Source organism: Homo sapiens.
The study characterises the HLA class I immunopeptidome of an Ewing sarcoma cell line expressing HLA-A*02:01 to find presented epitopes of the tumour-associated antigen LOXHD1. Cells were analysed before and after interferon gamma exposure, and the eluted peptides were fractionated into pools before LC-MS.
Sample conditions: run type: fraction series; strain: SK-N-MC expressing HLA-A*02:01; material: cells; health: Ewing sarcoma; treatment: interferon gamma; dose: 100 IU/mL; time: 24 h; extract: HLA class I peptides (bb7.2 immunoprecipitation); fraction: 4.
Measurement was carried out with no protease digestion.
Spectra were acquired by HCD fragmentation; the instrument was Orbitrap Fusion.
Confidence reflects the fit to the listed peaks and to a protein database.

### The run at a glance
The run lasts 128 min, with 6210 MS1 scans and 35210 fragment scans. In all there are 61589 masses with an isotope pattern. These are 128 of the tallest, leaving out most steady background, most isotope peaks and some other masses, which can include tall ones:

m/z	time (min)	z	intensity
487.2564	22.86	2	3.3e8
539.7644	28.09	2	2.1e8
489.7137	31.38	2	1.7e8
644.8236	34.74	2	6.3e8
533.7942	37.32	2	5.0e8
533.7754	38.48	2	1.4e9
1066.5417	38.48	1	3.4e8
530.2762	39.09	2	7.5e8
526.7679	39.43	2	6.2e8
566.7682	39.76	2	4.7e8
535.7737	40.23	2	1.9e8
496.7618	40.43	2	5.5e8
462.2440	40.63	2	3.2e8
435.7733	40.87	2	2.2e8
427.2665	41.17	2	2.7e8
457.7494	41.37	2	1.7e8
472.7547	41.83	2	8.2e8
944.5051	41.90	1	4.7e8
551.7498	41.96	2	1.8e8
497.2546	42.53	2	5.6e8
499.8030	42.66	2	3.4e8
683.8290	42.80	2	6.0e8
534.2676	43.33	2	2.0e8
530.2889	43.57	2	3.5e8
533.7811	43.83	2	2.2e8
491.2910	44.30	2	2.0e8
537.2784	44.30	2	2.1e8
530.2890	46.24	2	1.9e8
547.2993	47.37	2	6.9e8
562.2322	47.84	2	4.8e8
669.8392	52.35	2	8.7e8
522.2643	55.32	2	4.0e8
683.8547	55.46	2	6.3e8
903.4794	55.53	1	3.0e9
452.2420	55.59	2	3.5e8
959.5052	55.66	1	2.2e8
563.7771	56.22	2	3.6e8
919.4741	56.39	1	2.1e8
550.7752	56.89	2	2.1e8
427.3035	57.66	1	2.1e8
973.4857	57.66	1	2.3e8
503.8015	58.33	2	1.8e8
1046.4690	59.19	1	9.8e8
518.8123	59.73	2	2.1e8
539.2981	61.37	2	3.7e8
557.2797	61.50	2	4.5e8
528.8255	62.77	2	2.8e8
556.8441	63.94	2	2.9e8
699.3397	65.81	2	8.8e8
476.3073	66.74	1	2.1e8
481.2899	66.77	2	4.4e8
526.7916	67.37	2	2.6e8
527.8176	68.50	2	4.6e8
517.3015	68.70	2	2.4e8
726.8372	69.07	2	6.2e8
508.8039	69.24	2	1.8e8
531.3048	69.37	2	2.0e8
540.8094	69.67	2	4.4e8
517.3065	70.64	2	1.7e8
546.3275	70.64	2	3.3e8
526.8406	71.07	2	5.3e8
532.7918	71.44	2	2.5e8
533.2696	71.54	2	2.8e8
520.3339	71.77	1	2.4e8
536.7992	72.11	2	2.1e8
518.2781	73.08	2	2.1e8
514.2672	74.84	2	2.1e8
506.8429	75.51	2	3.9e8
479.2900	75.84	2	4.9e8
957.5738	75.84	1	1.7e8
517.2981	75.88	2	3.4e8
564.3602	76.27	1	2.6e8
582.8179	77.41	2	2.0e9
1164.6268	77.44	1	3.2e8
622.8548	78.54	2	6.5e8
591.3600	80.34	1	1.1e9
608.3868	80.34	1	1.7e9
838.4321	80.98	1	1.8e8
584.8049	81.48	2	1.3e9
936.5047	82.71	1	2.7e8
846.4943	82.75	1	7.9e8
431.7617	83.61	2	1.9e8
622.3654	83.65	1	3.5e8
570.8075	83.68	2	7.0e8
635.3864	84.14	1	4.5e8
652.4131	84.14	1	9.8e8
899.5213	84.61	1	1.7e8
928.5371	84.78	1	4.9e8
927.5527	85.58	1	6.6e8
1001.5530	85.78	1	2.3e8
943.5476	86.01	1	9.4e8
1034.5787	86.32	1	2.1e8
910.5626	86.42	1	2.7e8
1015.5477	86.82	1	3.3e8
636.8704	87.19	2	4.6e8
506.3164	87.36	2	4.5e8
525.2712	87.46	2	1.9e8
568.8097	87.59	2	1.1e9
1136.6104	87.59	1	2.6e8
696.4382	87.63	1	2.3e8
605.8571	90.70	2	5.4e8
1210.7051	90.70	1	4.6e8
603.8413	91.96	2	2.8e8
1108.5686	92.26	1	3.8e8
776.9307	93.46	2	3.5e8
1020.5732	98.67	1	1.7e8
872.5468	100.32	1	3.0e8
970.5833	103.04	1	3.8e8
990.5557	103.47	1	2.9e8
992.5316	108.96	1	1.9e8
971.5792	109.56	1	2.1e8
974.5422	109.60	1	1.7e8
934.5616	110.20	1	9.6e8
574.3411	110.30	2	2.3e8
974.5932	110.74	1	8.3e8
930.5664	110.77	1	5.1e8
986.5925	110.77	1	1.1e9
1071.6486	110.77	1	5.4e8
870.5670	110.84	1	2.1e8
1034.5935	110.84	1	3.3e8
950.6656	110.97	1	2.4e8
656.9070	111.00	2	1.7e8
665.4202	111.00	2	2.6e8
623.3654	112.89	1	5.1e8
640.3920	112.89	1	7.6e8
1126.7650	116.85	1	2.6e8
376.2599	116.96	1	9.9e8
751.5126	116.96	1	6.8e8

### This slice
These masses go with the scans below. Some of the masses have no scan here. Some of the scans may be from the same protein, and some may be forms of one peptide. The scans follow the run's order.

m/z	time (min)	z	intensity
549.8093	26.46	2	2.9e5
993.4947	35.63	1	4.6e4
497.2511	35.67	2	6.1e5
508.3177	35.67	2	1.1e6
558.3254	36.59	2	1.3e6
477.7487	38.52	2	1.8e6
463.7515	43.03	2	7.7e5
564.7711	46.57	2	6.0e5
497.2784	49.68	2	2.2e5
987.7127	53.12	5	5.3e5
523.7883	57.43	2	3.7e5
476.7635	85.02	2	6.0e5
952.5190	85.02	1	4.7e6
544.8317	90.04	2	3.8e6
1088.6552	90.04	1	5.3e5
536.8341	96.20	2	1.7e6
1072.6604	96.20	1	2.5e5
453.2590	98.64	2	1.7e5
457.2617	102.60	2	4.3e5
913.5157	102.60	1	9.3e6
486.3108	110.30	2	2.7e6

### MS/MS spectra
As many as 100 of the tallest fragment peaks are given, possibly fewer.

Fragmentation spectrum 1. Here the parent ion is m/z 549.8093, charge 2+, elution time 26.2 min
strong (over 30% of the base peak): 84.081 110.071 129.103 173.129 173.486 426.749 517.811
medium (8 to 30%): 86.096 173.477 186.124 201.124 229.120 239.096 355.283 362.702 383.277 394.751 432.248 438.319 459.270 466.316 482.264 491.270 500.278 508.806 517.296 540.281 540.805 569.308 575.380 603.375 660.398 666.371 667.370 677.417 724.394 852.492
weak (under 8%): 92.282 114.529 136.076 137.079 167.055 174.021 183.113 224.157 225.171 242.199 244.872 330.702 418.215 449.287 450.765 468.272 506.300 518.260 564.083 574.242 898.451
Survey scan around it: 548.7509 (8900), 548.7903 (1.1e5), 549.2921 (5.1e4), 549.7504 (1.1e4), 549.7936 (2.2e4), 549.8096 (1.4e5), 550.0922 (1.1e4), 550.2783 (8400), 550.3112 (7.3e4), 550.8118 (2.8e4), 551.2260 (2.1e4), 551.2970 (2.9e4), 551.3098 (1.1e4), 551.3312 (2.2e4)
Peptide candidates: {"RLLM[Oxidation]HGKEV": "secure"}
Explained peaks:
84.081  imm. K-NH3
86.096  imm. L/I
110.071  imm. H
229.120  y2-H2O
242.199  a2
355.283  a3
362.702  b6++
383.277  b3
426.749  b7++
432.248  y4
466.316  b4-CH4SO
482.264  b8-H2O++
491.270  b8++
517.811  prec-CH4SO++
540.805  prec-H2O++
569.308  y5
603.375  b5-CH4SO
660.398  b6-CH4SO
667.370  b5
724.394  b6
852.492  b7

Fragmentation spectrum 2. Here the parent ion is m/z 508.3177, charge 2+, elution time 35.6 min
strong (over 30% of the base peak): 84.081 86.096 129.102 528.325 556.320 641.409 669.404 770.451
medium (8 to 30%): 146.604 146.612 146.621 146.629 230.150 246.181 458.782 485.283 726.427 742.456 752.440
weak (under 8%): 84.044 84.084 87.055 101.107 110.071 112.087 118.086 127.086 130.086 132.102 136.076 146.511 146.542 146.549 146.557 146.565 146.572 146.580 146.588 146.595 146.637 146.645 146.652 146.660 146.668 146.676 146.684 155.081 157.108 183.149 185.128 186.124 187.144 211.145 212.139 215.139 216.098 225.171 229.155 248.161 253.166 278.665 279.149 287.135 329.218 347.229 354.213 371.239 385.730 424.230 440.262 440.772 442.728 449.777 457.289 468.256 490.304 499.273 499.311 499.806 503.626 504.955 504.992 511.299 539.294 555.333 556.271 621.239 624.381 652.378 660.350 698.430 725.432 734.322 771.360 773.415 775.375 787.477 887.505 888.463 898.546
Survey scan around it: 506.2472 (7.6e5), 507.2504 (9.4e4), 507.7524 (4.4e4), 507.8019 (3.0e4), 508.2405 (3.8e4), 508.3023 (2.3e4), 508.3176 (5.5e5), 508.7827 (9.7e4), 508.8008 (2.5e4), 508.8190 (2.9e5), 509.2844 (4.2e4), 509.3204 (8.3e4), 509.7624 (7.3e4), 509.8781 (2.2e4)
Peptide candidates: {"RITNAITKV": "secure"}
Explained peaks:
84.081  imm. K-NH3
86.096  imm. L/I
87.055  imm. N
101.107  imm. K
112.087  imm. R-NH3
118.086  y1
229.155  y2-NH3
246.181  y2
253.166  b2-NH3
278.665  b5++
287.135  TNA internal
329.218  y3-H2O
347.229  y3
354.213  b3-NH3
371.239  b3
385.730  b7++
440.772  b8-H2O++
449.777  b8++
457.289  a4
468.256  b4-NH3
485.283  b4
499.311  prec-H2O++
499.806  prec-NH3++
528.325  a5
539.294  b5-NH3
556.320  b5
641.409  a6
652.378  b6-NH3
669.404  b6
742.456  a7
752.440  b7-H2O
770.451  b7
898.546  b8

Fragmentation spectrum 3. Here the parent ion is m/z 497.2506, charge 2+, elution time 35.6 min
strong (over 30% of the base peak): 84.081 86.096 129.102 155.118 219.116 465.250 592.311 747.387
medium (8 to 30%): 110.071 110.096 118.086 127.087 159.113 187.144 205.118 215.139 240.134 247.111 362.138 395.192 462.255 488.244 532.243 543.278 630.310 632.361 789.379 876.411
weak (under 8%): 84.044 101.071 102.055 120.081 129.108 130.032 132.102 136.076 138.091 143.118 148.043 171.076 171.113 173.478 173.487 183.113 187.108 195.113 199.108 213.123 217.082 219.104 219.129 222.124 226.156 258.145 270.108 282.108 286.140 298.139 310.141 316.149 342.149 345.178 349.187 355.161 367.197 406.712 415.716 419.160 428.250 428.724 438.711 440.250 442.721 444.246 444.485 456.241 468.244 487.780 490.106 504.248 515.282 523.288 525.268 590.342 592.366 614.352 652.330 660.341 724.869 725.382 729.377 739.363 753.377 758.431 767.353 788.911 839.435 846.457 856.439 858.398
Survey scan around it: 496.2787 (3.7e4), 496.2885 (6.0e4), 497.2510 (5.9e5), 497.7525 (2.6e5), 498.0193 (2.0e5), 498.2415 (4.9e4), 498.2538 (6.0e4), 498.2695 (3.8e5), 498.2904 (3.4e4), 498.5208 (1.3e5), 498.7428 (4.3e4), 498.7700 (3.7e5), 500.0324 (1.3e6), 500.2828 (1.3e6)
Peptide candidates: {"M[Oxidation]VDGIKESV": "secure"}
Explained peaks:
84.044  imm. E-H2O
84.081  imm. K-NH3
86.096  imm. L/I
102.055  imm. E
118.086  y1
183.113  b2-CH4SO
187.108  y2-H2O
205.118  y2
219.116  a2
247.111  b2
286.140  DGI internal
298.139  b3-CH4SO
316.149  y3-H2O
345.178  KES internal
355.161  b4-CH4SO
362.138  b3
395.192  b7++
419.160  b4
428.250  GIKE internal
438.711  b8++
444.246  y4-H2O
462.255  y4
465.250  prec-CH4SO++
468.244  b5-CH4SO
488.244  prec-H2O++
504.248  a5
532.243  b5
614.352  y6-H2O
632.361  y6
660.341  b6
725.382  b7-CH4SO
729.377  y7-H2O
747.387  y7
789.379  b7
846.457  y8
858.398  b8-H2O
876.411  b8

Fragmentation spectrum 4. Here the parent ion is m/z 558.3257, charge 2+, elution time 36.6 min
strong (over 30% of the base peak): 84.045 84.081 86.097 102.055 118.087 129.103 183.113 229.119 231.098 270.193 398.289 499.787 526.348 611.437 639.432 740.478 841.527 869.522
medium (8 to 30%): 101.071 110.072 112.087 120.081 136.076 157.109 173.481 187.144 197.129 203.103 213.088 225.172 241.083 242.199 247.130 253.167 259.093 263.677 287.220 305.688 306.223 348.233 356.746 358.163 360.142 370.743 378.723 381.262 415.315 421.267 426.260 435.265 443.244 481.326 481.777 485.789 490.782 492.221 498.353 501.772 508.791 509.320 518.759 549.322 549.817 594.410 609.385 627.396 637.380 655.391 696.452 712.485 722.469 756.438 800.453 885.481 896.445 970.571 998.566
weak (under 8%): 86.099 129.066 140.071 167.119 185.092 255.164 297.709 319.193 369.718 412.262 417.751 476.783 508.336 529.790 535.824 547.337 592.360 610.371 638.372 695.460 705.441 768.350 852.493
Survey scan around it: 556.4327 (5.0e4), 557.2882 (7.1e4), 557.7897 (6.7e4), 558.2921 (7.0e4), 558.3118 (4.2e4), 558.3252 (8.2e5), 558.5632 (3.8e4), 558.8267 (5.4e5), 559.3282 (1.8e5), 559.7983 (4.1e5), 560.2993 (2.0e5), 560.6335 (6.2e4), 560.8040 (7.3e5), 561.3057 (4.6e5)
Peptide candidates: {"RIKQITEEV": "secure"}
Explained peaks:
84.045  imm. E-H2O
84.081  imm. K-NH3
86.097  imm. L/I
101.071  imm. Q
102.055  imm. E
112.087  imm. R-NH3
118.087  y1
203.103  TE-CO internal
213.088  TE-H2O internal
229.119  y2-H2O
231.098  TE internal
241.083  EE-H2O internal
242.199  a2
247.130  y2
253.167  b2-NH3
255.164  b4-NH3++
259.093  EE internal
263.677  b4++
270.193  b2
358.163  y3-H2O
360.142  TEE internal
370.743  b6++
381.262  b3-NH3
398.289  b3
426.260  b7-H2O++
435.265  b7++
490.782  b8-H2O++
498.353  a4
499.787  b8++
508.336  b4-H2O
509.320  b4-NH3
526.348  b4
549.322  prec-H2O++
549.817  prec-NH3++
611.437  a5
639.432  b5
712.485  a6
722.469  b6-H2O
740.478  b6
841.527  a7
852.493  b7-NH3
869.522  b7
970.571  a8
998.566  b8

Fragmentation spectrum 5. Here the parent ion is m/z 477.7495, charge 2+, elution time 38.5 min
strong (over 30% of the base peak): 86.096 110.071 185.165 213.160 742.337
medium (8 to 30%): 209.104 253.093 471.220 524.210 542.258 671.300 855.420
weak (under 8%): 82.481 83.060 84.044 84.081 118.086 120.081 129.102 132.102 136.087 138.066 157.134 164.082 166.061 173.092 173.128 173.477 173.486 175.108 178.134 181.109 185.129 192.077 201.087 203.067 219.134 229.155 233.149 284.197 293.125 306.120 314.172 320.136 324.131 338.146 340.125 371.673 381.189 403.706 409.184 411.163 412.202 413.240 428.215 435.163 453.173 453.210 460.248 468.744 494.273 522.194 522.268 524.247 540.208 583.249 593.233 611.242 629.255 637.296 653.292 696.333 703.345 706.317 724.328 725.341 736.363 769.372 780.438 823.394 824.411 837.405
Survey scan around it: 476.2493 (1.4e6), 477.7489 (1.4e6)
Peptide candidates: {"VLAEAHDSL": "secure"}
Explained peaks:
84.044  imm. E-H2O
86.096  imm. L/I
110.071  imm. H
132.102  y1
157.134  LA-CO internal
173.092  AE-CO internal
181.109  AH-CO internal
185.129  LA internal
185.165  a2
201.087  AE internal
203.067  DS internal
209.104  AH internal
213.160  b2
219.134  y2
253.093  HD internal
284.197  b3
314.172  LAE internal
320.136  EAH-H2O internal
324.131  AHD internal
338.146  EAH internal
340.125  HDS internal
371.673  y7++
409.184  AEAH internal
411.163  AHDS internal
412.202  b8++
413.240  b4
428.215  y8++
453.173  EAHD internal
453.210  y4-H2O
468.744  prec-H2O++
471.220  y4
524.247  y5-H2O
542.258  y5
653.292  y6-H2O
671.300  y6
724.328  y7-H2O
736.363  b7
742.337  y7
823.394  b8
837.405  y8-H2O
855.420  y8

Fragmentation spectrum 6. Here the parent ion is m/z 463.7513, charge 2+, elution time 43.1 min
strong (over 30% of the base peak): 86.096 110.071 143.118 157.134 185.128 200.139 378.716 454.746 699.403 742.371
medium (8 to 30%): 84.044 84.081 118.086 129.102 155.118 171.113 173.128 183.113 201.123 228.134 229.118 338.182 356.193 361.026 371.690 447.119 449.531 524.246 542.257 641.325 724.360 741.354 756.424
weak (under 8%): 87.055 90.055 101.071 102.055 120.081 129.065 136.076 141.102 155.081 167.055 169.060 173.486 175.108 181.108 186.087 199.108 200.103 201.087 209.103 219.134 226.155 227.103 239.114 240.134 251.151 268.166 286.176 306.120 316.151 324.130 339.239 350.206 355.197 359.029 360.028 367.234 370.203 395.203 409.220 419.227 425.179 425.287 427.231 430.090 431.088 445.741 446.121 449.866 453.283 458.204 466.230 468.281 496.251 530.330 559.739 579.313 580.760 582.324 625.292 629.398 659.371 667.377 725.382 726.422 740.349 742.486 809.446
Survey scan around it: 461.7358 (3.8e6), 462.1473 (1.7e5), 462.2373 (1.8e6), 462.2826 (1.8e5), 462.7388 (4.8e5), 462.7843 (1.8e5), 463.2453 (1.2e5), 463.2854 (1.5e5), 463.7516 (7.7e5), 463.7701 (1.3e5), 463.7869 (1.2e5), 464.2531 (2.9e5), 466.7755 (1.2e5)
Peptide candidates: {"ALTVDAHTV": "secure"}
Explained peaks:
86.096  imm. L/I
110.071  imm. H
118.086  y1
157.134  a2
181.108  AH-CO internal
185.128  b2
201.123  y2-H2O
209.103  AH internal
219.134  y2
239.114  HT internal
268.166  b3-H2O
286.176  b3
316.151  TVD internal
324.130  DAH internal
338.182  y3-H2O
356.193  y3
367.234  b4-H2O
371.690  y7++
409.220  y4-H2O
419.227  y8-H2O++
425.179  DAHT internal
427.231  y4
454.746  prec-H2O++
524.246  y5-H2O
542.257  y5
641.325  y6
724.360  y7-H2O
742.371  y7

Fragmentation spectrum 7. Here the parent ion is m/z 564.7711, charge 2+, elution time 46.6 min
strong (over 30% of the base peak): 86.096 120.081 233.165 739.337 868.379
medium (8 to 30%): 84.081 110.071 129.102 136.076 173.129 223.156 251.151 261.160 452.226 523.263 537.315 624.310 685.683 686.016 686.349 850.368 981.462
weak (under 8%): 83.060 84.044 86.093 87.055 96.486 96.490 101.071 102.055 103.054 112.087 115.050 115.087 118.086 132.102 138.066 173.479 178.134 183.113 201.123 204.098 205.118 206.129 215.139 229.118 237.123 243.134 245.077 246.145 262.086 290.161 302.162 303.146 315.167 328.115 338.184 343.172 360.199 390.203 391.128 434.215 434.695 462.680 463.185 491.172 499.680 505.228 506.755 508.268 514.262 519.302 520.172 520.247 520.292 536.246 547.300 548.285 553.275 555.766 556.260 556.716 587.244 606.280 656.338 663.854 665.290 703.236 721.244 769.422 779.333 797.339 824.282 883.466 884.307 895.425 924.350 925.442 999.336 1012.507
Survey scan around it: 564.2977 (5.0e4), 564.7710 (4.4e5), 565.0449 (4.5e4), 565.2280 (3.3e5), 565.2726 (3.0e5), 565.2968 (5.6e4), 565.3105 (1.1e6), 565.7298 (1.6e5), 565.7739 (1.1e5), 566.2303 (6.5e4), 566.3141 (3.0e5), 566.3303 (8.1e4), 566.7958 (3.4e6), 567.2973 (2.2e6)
Peptide candidates: {"FLEDTYRNA": "secure"}
Explained peaks:
84.044  imm. E-H2O
86.096  imm. L/I
87.055  imm. N
102.055  imm. E
112.087  imm. R-NH3
120.081  imm. F
136.076  imm. Y
204.098  y2
215.139  LE-CO internal
233.165  a2
243.134  LE internal
245.077  ED internal
261.160  b2
343.172  y3-NH3
360.199  y3
390.203  b3
434.215  YRN internal
434.695  y7++
505.228  b4
520.247  b8++
523.263  y4
536.246  DTYR internal
555.766  prec-H2O++
556.260  prec-NH3++
606.280  b5
624.310  y5
739.337  y6
850.368  y7-H2O
868.379  y7
925.442  b7
981.462  y8

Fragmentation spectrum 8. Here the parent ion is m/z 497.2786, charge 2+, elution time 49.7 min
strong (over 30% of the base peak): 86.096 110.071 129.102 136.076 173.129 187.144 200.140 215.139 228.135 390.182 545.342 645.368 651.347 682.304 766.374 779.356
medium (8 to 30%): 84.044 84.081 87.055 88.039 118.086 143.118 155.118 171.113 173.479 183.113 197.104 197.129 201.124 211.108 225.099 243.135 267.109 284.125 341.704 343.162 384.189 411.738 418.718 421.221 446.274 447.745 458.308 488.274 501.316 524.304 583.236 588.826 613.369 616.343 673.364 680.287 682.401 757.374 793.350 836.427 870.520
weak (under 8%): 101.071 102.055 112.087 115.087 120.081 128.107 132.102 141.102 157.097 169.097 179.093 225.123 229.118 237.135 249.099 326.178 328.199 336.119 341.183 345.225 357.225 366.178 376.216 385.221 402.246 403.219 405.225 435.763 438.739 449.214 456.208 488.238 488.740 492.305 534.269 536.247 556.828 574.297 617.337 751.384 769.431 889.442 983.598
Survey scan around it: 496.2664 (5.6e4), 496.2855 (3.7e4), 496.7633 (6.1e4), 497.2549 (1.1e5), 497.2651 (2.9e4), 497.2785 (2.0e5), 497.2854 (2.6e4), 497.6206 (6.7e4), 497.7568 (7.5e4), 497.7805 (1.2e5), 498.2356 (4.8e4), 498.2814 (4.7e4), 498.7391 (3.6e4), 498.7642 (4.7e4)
Peptide candidates: {"[Gln->pyro-Glu]-QLSHSLRAV": "secure"}
Explained peaks:
84.044  a1
86.096  imm. L/I
101.071  imm. Q
110.071  imm. H
112.087  imm. R-NH3
118.086  y1
171.113  y2-H2O
197.129  a2
225.123  b2
328.199  y3-NH3
341.704  y6++
345.225  y3
357.225  SLR internal
376.216  y7-H2O++
385.221  y7++
403.219  b7++
421.221  a4
438.739  b8++
449.214  b4
458.308  y4
488.274  prec-H2O++
536.247  b5
545.342  y5
682.401  y6
769.431  y7

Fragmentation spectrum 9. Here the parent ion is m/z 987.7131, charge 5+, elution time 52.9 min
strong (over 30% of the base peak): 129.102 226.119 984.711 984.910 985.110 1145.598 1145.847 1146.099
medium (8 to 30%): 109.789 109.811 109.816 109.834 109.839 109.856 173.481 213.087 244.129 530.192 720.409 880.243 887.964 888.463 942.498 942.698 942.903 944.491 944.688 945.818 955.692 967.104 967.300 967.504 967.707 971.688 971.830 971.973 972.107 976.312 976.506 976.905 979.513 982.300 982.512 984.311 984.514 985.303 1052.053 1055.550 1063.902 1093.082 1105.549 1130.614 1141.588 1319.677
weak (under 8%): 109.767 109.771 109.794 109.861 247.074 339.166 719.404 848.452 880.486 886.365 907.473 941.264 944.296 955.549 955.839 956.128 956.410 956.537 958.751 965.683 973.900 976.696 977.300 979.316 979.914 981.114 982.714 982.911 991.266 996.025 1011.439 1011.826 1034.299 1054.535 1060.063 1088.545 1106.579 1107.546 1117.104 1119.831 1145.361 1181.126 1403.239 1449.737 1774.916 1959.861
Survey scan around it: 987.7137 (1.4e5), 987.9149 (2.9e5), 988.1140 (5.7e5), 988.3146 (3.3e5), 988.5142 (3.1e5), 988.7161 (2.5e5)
Peptide candidates: unknown

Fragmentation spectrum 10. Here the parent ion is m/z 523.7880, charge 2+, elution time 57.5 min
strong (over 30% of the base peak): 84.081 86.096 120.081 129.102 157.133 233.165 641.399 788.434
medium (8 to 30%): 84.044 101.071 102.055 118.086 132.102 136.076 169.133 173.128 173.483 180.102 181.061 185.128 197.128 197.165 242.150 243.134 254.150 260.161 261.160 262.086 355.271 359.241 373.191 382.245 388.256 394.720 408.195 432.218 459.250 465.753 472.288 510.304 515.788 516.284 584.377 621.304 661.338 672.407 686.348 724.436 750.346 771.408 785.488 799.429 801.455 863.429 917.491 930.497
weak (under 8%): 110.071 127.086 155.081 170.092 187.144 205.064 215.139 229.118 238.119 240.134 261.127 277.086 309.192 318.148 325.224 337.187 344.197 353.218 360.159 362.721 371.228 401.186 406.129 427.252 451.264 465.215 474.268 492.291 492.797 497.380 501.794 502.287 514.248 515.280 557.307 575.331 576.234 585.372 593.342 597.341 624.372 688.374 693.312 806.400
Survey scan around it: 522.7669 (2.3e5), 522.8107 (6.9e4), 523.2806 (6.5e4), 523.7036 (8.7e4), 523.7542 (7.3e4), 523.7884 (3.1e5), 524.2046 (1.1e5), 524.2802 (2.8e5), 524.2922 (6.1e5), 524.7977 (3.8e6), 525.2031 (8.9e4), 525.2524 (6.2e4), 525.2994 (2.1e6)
Peptide candidates: not identified
Part of the spectrum fits: ALLEM[Oxidation]DARL (2+, m/z 524.28): y1 132.102, b2 185.128, y3 359.241, b4 427.252, y4 474.268, y5 621.304, y6 750.346, y7 863.429

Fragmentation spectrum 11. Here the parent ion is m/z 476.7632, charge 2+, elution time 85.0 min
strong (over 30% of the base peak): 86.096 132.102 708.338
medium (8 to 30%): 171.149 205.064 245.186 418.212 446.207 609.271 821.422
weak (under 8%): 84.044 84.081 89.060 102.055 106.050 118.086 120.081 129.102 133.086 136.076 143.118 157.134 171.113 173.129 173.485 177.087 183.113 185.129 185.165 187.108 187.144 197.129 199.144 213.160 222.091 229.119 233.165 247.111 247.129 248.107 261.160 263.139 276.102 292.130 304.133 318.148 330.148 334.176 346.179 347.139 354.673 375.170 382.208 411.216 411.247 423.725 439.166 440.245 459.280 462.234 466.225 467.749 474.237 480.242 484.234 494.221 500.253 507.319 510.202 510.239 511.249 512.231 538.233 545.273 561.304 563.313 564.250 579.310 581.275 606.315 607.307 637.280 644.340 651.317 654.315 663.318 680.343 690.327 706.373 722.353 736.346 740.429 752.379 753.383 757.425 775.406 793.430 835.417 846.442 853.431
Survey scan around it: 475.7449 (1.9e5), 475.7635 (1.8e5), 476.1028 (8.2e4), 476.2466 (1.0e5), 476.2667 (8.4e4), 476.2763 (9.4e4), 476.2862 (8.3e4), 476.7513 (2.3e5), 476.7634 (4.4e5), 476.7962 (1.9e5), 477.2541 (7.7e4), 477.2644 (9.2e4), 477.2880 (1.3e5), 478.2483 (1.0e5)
Peptide candidates: {"AVM[Oxidation]GAYVLL": "secure"}
Explained peaks:
86.096  imm. L/I
132.102  y1
136.076  imm. Y
143.118  a2
171.113  b2
185.165  VL-CO internal
205.064  M[Oxidation]G internal
213.160  VL internal
245.186  y2
247.111  VM[Oxidation] internal
263.139  YV internal
276.102  M[Oxidation]GA internal
292.130  GAY internal
304.133  VM[Oxidation]G internal
318.148  b3
334.176  AYV internal
375.170  b4
382.208  b5-CH4SO
418.212  a5
439.166  M[Oxidation]GAY internal
446.207  b5
507.319  y4
545.273  b6-CH4SO
581.275  a6
609.271  b6
644.340  b7-CH4SO
680.343  a7
690.327  b7-H2O
708.338  b7
757.425  b8-CH4SO
793.430  a8
821.422  b8

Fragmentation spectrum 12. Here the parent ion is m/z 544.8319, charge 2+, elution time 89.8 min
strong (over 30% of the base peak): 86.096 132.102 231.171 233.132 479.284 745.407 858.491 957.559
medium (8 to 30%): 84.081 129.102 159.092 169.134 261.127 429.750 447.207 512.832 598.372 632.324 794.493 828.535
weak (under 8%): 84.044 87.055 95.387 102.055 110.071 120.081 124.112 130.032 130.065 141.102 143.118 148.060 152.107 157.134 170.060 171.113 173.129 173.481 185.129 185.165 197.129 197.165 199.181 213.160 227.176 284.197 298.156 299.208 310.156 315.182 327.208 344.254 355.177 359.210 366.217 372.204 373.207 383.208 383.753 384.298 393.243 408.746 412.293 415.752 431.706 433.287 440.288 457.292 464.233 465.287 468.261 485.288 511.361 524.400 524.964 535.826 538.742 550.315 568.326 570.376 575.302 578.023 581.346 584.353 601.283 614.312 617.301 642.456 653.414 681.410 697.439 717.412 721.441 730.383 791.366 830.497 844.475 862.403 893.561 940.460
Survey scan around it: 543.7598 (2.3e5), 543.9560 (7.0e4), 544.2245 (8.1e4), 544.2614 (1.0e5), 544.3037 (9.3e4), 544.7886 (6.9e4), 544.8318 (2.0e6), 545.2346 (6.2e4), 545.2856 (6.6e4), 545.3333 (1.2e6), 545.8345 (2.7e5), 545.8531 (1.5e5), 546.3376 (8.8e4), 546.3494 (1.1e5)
Peptide candidates: {"M[Oxidation]IWKGLIVL": "secure"}
Explained peaks:
84.081  imm. K-NH3
86.096  imm. L/I
132.102  y1
143.118  GL-CO internal
159.092  imm. W
171.113  GL internal
197.129  b2-CH4SO
199.181  LI-CO internal
213.160  y2-H2O
227.176  LI internal
231.171  y2
233.132  a2
261.127  b2
284.197  GLI internal
299.208  KGL internal
315.182  WK internal
344.254  y3
372.204  WKG internal
373.207  b6++
383.208  b3-CH4SO
412.293  KGLI internal
429.750  b7++
447.207  b3
479.284  b8++
485.288  IWKG internal
512.832  prec-CH4SO++
535.826  prec-H2O++
568.326  b5-CH4SO
575.302  b4
614.312  b5-H2O
632.324  b5
642.456  y6
681.410  b6-CH4SO
717.412  a6
745.407  b6
794.493  b7-CH4SO
828.535  y7
830.497  a7
858.491  b7
893.561  b8-CH4SO
957.559  b8

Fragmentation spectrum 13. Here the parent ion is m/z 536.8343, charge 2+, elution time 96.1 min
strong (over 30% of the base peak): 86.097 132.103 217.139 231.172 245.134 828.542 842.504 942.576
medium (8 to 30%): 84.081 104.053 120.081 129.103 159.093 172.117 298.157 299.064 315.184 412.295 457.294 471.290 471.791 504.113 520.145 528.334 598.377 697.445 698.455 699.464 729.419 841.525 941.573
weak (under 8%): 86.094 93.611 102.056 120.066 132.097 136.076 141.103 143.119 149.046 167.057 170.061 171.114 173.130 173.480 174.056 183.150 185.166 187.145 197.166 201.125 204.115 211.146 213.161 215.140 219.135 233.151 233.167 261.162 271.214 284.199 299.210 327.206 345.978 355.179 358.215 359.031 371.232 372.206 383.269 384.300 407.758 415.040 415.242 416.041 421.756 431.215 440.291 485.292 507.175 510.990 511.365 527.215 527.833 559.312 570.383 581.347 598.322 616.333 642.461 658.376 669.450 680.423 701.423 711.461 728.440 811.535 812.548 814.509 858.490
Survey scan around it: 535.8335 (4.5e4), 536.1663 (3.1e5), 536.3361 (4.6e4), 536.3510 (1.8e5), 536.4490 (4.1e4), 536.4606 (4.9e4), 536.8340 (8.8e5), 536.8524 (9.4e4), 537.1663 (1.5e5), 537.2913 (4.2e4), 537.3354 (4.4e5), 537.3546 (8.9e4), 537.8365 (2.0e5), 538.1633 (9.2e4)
Against scan 12, the neutral mass is about 16.00 Da lighter. Recurring here: that scan's y1, y2, y6 and y7. Moved by the same mass: scan 12's b2 to 245.134, b3 to 431.215, b4 to 559.312, b5 to 616.333, b6 to 729.419.
Peptide candidates: {"MIWKGLIVL": "secure"}
Explained peaks:
84.081  imm. K-NH3
86.097  imm. L/I
104.053  imm. M
132.103  y1
143.119  GL-CO internal
159.093  imm. W
171.114  GL internal
213.161  y2-H2O
217.139  a2
231.172  y2
245.134  b2
284.199  GLI internal
299.210  KGL internal
315.184  WK internal
372.206  WKG internal
383.269  GLIV internal
412.295  KGLI internal
421.756  b7++
431.215  b3
471.290  b8++
485.292  IWKG internal
527.833  prec-H2O++
559.312  b4
598.322  b5-H2O
616.333  b5
642.461  y6
701.423  a6
729.419  b6
814.509  a7
828.542  y7
842.504  b7
941.573  b8

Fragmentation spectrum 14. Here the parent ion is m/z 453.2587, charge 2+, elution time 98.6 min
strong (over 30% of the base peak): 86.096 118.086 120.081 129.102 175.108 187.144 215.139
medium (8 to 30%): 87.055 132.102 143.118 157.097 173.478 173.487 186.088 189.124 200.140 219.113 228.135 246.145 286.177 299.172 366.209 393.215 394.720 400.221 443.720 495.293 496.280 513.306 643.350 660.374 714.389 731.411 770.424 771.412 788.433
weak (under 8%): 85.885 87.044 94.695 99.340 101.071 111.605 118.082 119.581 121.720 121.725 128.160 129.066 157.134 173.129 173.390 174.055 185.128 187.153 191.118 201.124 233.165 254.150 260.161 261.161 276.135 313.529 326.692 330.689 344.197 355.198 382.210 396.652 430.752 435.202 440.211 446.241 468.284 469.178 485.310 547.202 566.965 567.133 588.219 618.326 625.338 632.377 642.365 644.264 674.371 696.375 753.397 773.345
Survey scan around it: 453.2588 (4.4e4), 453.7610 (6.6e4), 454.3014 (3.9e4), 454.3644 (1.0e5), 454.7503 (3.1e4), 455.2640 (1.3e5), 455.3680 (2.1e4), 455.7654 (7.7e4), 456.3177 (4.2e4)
Peptide candidates: {"TLANIFAGV": "secure"}
Explained peaks:
86.096  imm. L/I
87.055  imm. N
101.071  AG-CO internal
118.086  y1
120.081  imm. F
129.066  AG internal
157.097  y2-H2O
157.134  LA-CO internal
175.108  y2
185.128  LA internal
186.088  AN internal
187.144  a2
191.118  FA-CO internal
215.139  b2
219.113  FA internal
228.135  y3-H2O
233.165  IF-CO internal
246.145  y3
261.161  IF internal
276.135  FAG internal
286.177  b3
299.172  LAN internal
382.210  b4-H2O
393.215  y4
400.221  b4
446.241  ANIF internal
485.310  a5
495.293  b5-H2O
496.280  b5-NH3
513.306  b5
632.377  a6
642.365  b6-H2O
643.350  b6-NH3
660.374  b6
714.389  b7-NH3
731.411  b7
770.424  b8-H2O
771.412  b8-NH3
788.433  b8

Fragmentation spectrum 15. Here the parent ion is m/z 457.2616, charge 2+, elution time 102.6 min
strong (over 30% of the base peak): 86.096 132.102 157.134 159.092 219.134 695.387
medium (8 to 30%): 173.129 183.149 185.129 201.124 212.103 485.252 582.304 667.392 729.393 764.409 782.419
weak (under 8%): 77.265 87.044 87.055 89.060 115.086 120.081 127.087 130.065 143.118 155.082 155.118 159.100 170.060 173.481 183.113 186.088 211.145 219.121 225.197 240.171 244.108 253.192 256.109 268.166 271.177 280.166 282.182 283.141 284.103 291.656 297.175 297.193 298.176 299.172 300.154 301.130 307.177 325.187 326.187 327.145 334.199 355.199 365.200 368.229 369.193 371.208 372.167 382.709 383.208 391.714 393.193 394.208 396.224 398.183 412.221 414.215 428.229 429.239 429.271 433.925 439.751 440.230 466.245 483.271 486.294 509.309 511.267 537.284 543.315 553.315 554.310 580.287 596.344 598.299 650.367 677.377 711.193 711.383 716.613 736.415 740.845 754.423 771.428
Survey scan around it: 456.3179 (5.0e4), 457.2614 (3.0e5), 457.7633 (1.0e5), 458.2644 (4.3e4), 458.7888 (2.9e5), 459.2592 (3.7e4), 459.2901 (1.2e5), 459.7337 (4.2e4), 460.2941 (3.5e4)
Peptide candidates: {"ALWGGPISL": "secure"}
Explained peaks:
86.096  imm. L/I
127.087  GP-CO internal
132.102  y1
155.082  GP internal
157.134  a2
159.092  imm. W
183.149  PI-CO internal
185.129  b2
201.124  y2-H2O
211.145  PI internal
212.103  GGP internal
219.134  y2
244.108  WG internal
268.166  GPI internal
280.166  PIS-H2O internal
298.176  PIS internal
301.130  WGG internal
325.187  GGPI internal
355.199  GPIS internal
371.208  b3
398.183  WGGP internal
414.215  LWGG internal
428.229  b4
429.271  y4
485.252  b5
486.294  y5
543.315  y6
554.310  a6
582.304  b6
667.392  a7
677.377  b7-H2O
695.387  b7
711.383  y7-H2O
729.393  y7
754.423  a8
764.409  b8-H2O
782.419  b8

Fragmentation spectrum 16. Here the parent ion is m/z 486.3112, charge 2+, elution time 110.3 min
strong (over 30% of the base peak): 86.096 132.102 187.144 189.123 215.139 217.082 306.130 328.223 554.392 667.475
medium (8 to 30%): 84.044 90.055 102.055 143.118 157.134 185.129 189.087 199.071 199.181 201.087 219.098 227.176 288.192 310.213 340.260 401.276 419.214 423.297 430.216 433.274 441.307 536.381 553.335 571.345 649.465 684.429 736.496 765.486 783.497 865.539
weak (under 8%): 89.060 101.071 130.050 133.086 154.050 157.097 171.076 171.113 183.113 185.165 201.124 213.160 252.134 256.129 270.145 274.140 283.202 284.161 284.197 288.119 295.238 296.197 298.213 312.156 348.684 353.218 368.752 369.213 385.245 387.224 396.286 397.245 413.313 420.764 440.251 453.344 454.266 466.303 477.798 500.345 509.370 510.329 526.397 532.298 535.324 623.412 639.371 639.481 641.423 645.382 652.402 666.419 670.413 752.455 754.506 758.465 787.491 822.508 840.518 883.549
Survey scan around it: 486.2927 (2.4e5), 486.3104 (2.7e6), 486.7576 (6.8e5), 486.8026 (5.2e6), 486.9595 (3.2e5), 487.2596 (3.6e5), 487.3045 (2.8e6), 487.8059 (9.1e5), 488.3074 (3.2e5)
Peptide candidates: {"ALLSSVLVGL": "secure"}
Explained peaks:
86.096  imm. L/I
132.102  y1
157.134  a2
171.113  y2-H2O
185.129  b2
189.123  y2
256.129  SSV-H2O internal
274.140  SSV internal
288.192  y3
298.213  b3
385.245  b4
387.224  LSSV internal
401.276  y4
454.266  b5-H2O
477.798  prec-NH3++
500.345  y5
553.335  b6-H2O
571.345  b6
666.419  b7-H2O
684.429  b7
765.486  b8-H2O
783.497  b8
787.491  y8
822.508  b9-H2O
840.518  b9
Probably co-isolated: TLLLLLSEA (2+, m/z 486.80): y1 90.055, b2 215.139, y2 219.098, y3 306.130, b3 328.223, y4 419.214, b4 441.307, y5 532.298, b5 554.392, y6 645.382, b6 667.475, b7 754.506, y7 758.465, b8 883.549

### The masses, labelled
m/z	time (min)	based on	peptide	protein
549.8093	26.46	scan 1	RLLM[Oxidation]HGKEV	PCBP2 (or a close relative)
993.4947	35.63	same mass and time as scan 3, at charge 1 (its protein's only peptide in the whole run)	M[Oxidation]VDGIKESV	NEURL4 (rests on one peptide)
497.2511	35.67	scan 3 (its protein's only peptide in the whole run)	M[Oxidation]VDGIKESV	NEURL4 (rests on one peptide)
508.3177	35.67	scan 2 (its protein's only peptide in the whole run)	RITNAITKV	POLQ (rests on one peptide)
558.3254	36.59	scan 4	RIKQITEEV	MFN2
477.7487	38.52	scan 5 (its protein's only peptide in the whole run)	VLAEAHDSL	MTCL2 (rests on one peptide)
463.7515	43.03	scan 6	ALTVDAHTV	PCNX3
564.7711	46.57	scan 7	FLEDTYRNA	MFN2
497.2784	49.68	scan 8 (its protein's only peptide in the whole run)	[Gln->pyro-Glu]-QLSHSLRAV	BEX1 (or a close relative) (rests on one peptide)
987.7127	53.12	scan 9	not assigned	-
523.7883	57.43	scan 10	not assigned	-
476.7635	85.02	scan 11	AVM[Oxidation]GAYVLL	SEC11C
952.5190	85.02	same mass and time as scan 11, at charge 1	AVM[Oxidation]GAYVLL	SEC11C
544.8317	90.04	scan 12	M[Oxidation]IWKGLIVL	SEC11C
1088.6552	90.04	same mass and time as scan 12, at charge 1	M[Oxidation]IWKGLIVL	SEC11C
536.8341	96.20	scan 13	MIWKGLIVL	SEC11C
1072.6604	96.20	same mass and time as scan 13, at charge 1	MIWKGLIVL	SEC11C
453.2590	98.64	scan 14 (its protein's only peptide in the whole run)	TLANIFAGV	GEM (rests on one peptide)
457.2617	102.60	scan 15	ALWGGPISL	PCNX3
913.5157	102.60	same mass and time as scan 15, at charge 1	ALWGGPISL	PCNX3
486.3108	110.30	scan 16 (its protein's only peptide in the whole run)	ALLSSVLVGL	ATP13A2 (rests on one peptide)

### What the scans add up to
- Scans 4 and 7: 2 peptides of Mitofusin-2 (MFN2, O95140). These scans cover residues 56-64 and 418-426 of its 757 residues.
- Scans 6 and 15: 2 peptides of Pecanex-like protein 3 (PCNX3, Q9H6A9). These scans cover residues 1157-1165 and 1799-1807 of its 2034 residues.
- Scans 11, 12 and 13: 2 peptides of Signal peptidase complex catalytic subunit SEC11C (SEC11C, Q9BY50). These scans cover residues 46-54 and 180-188 of its 192 residues.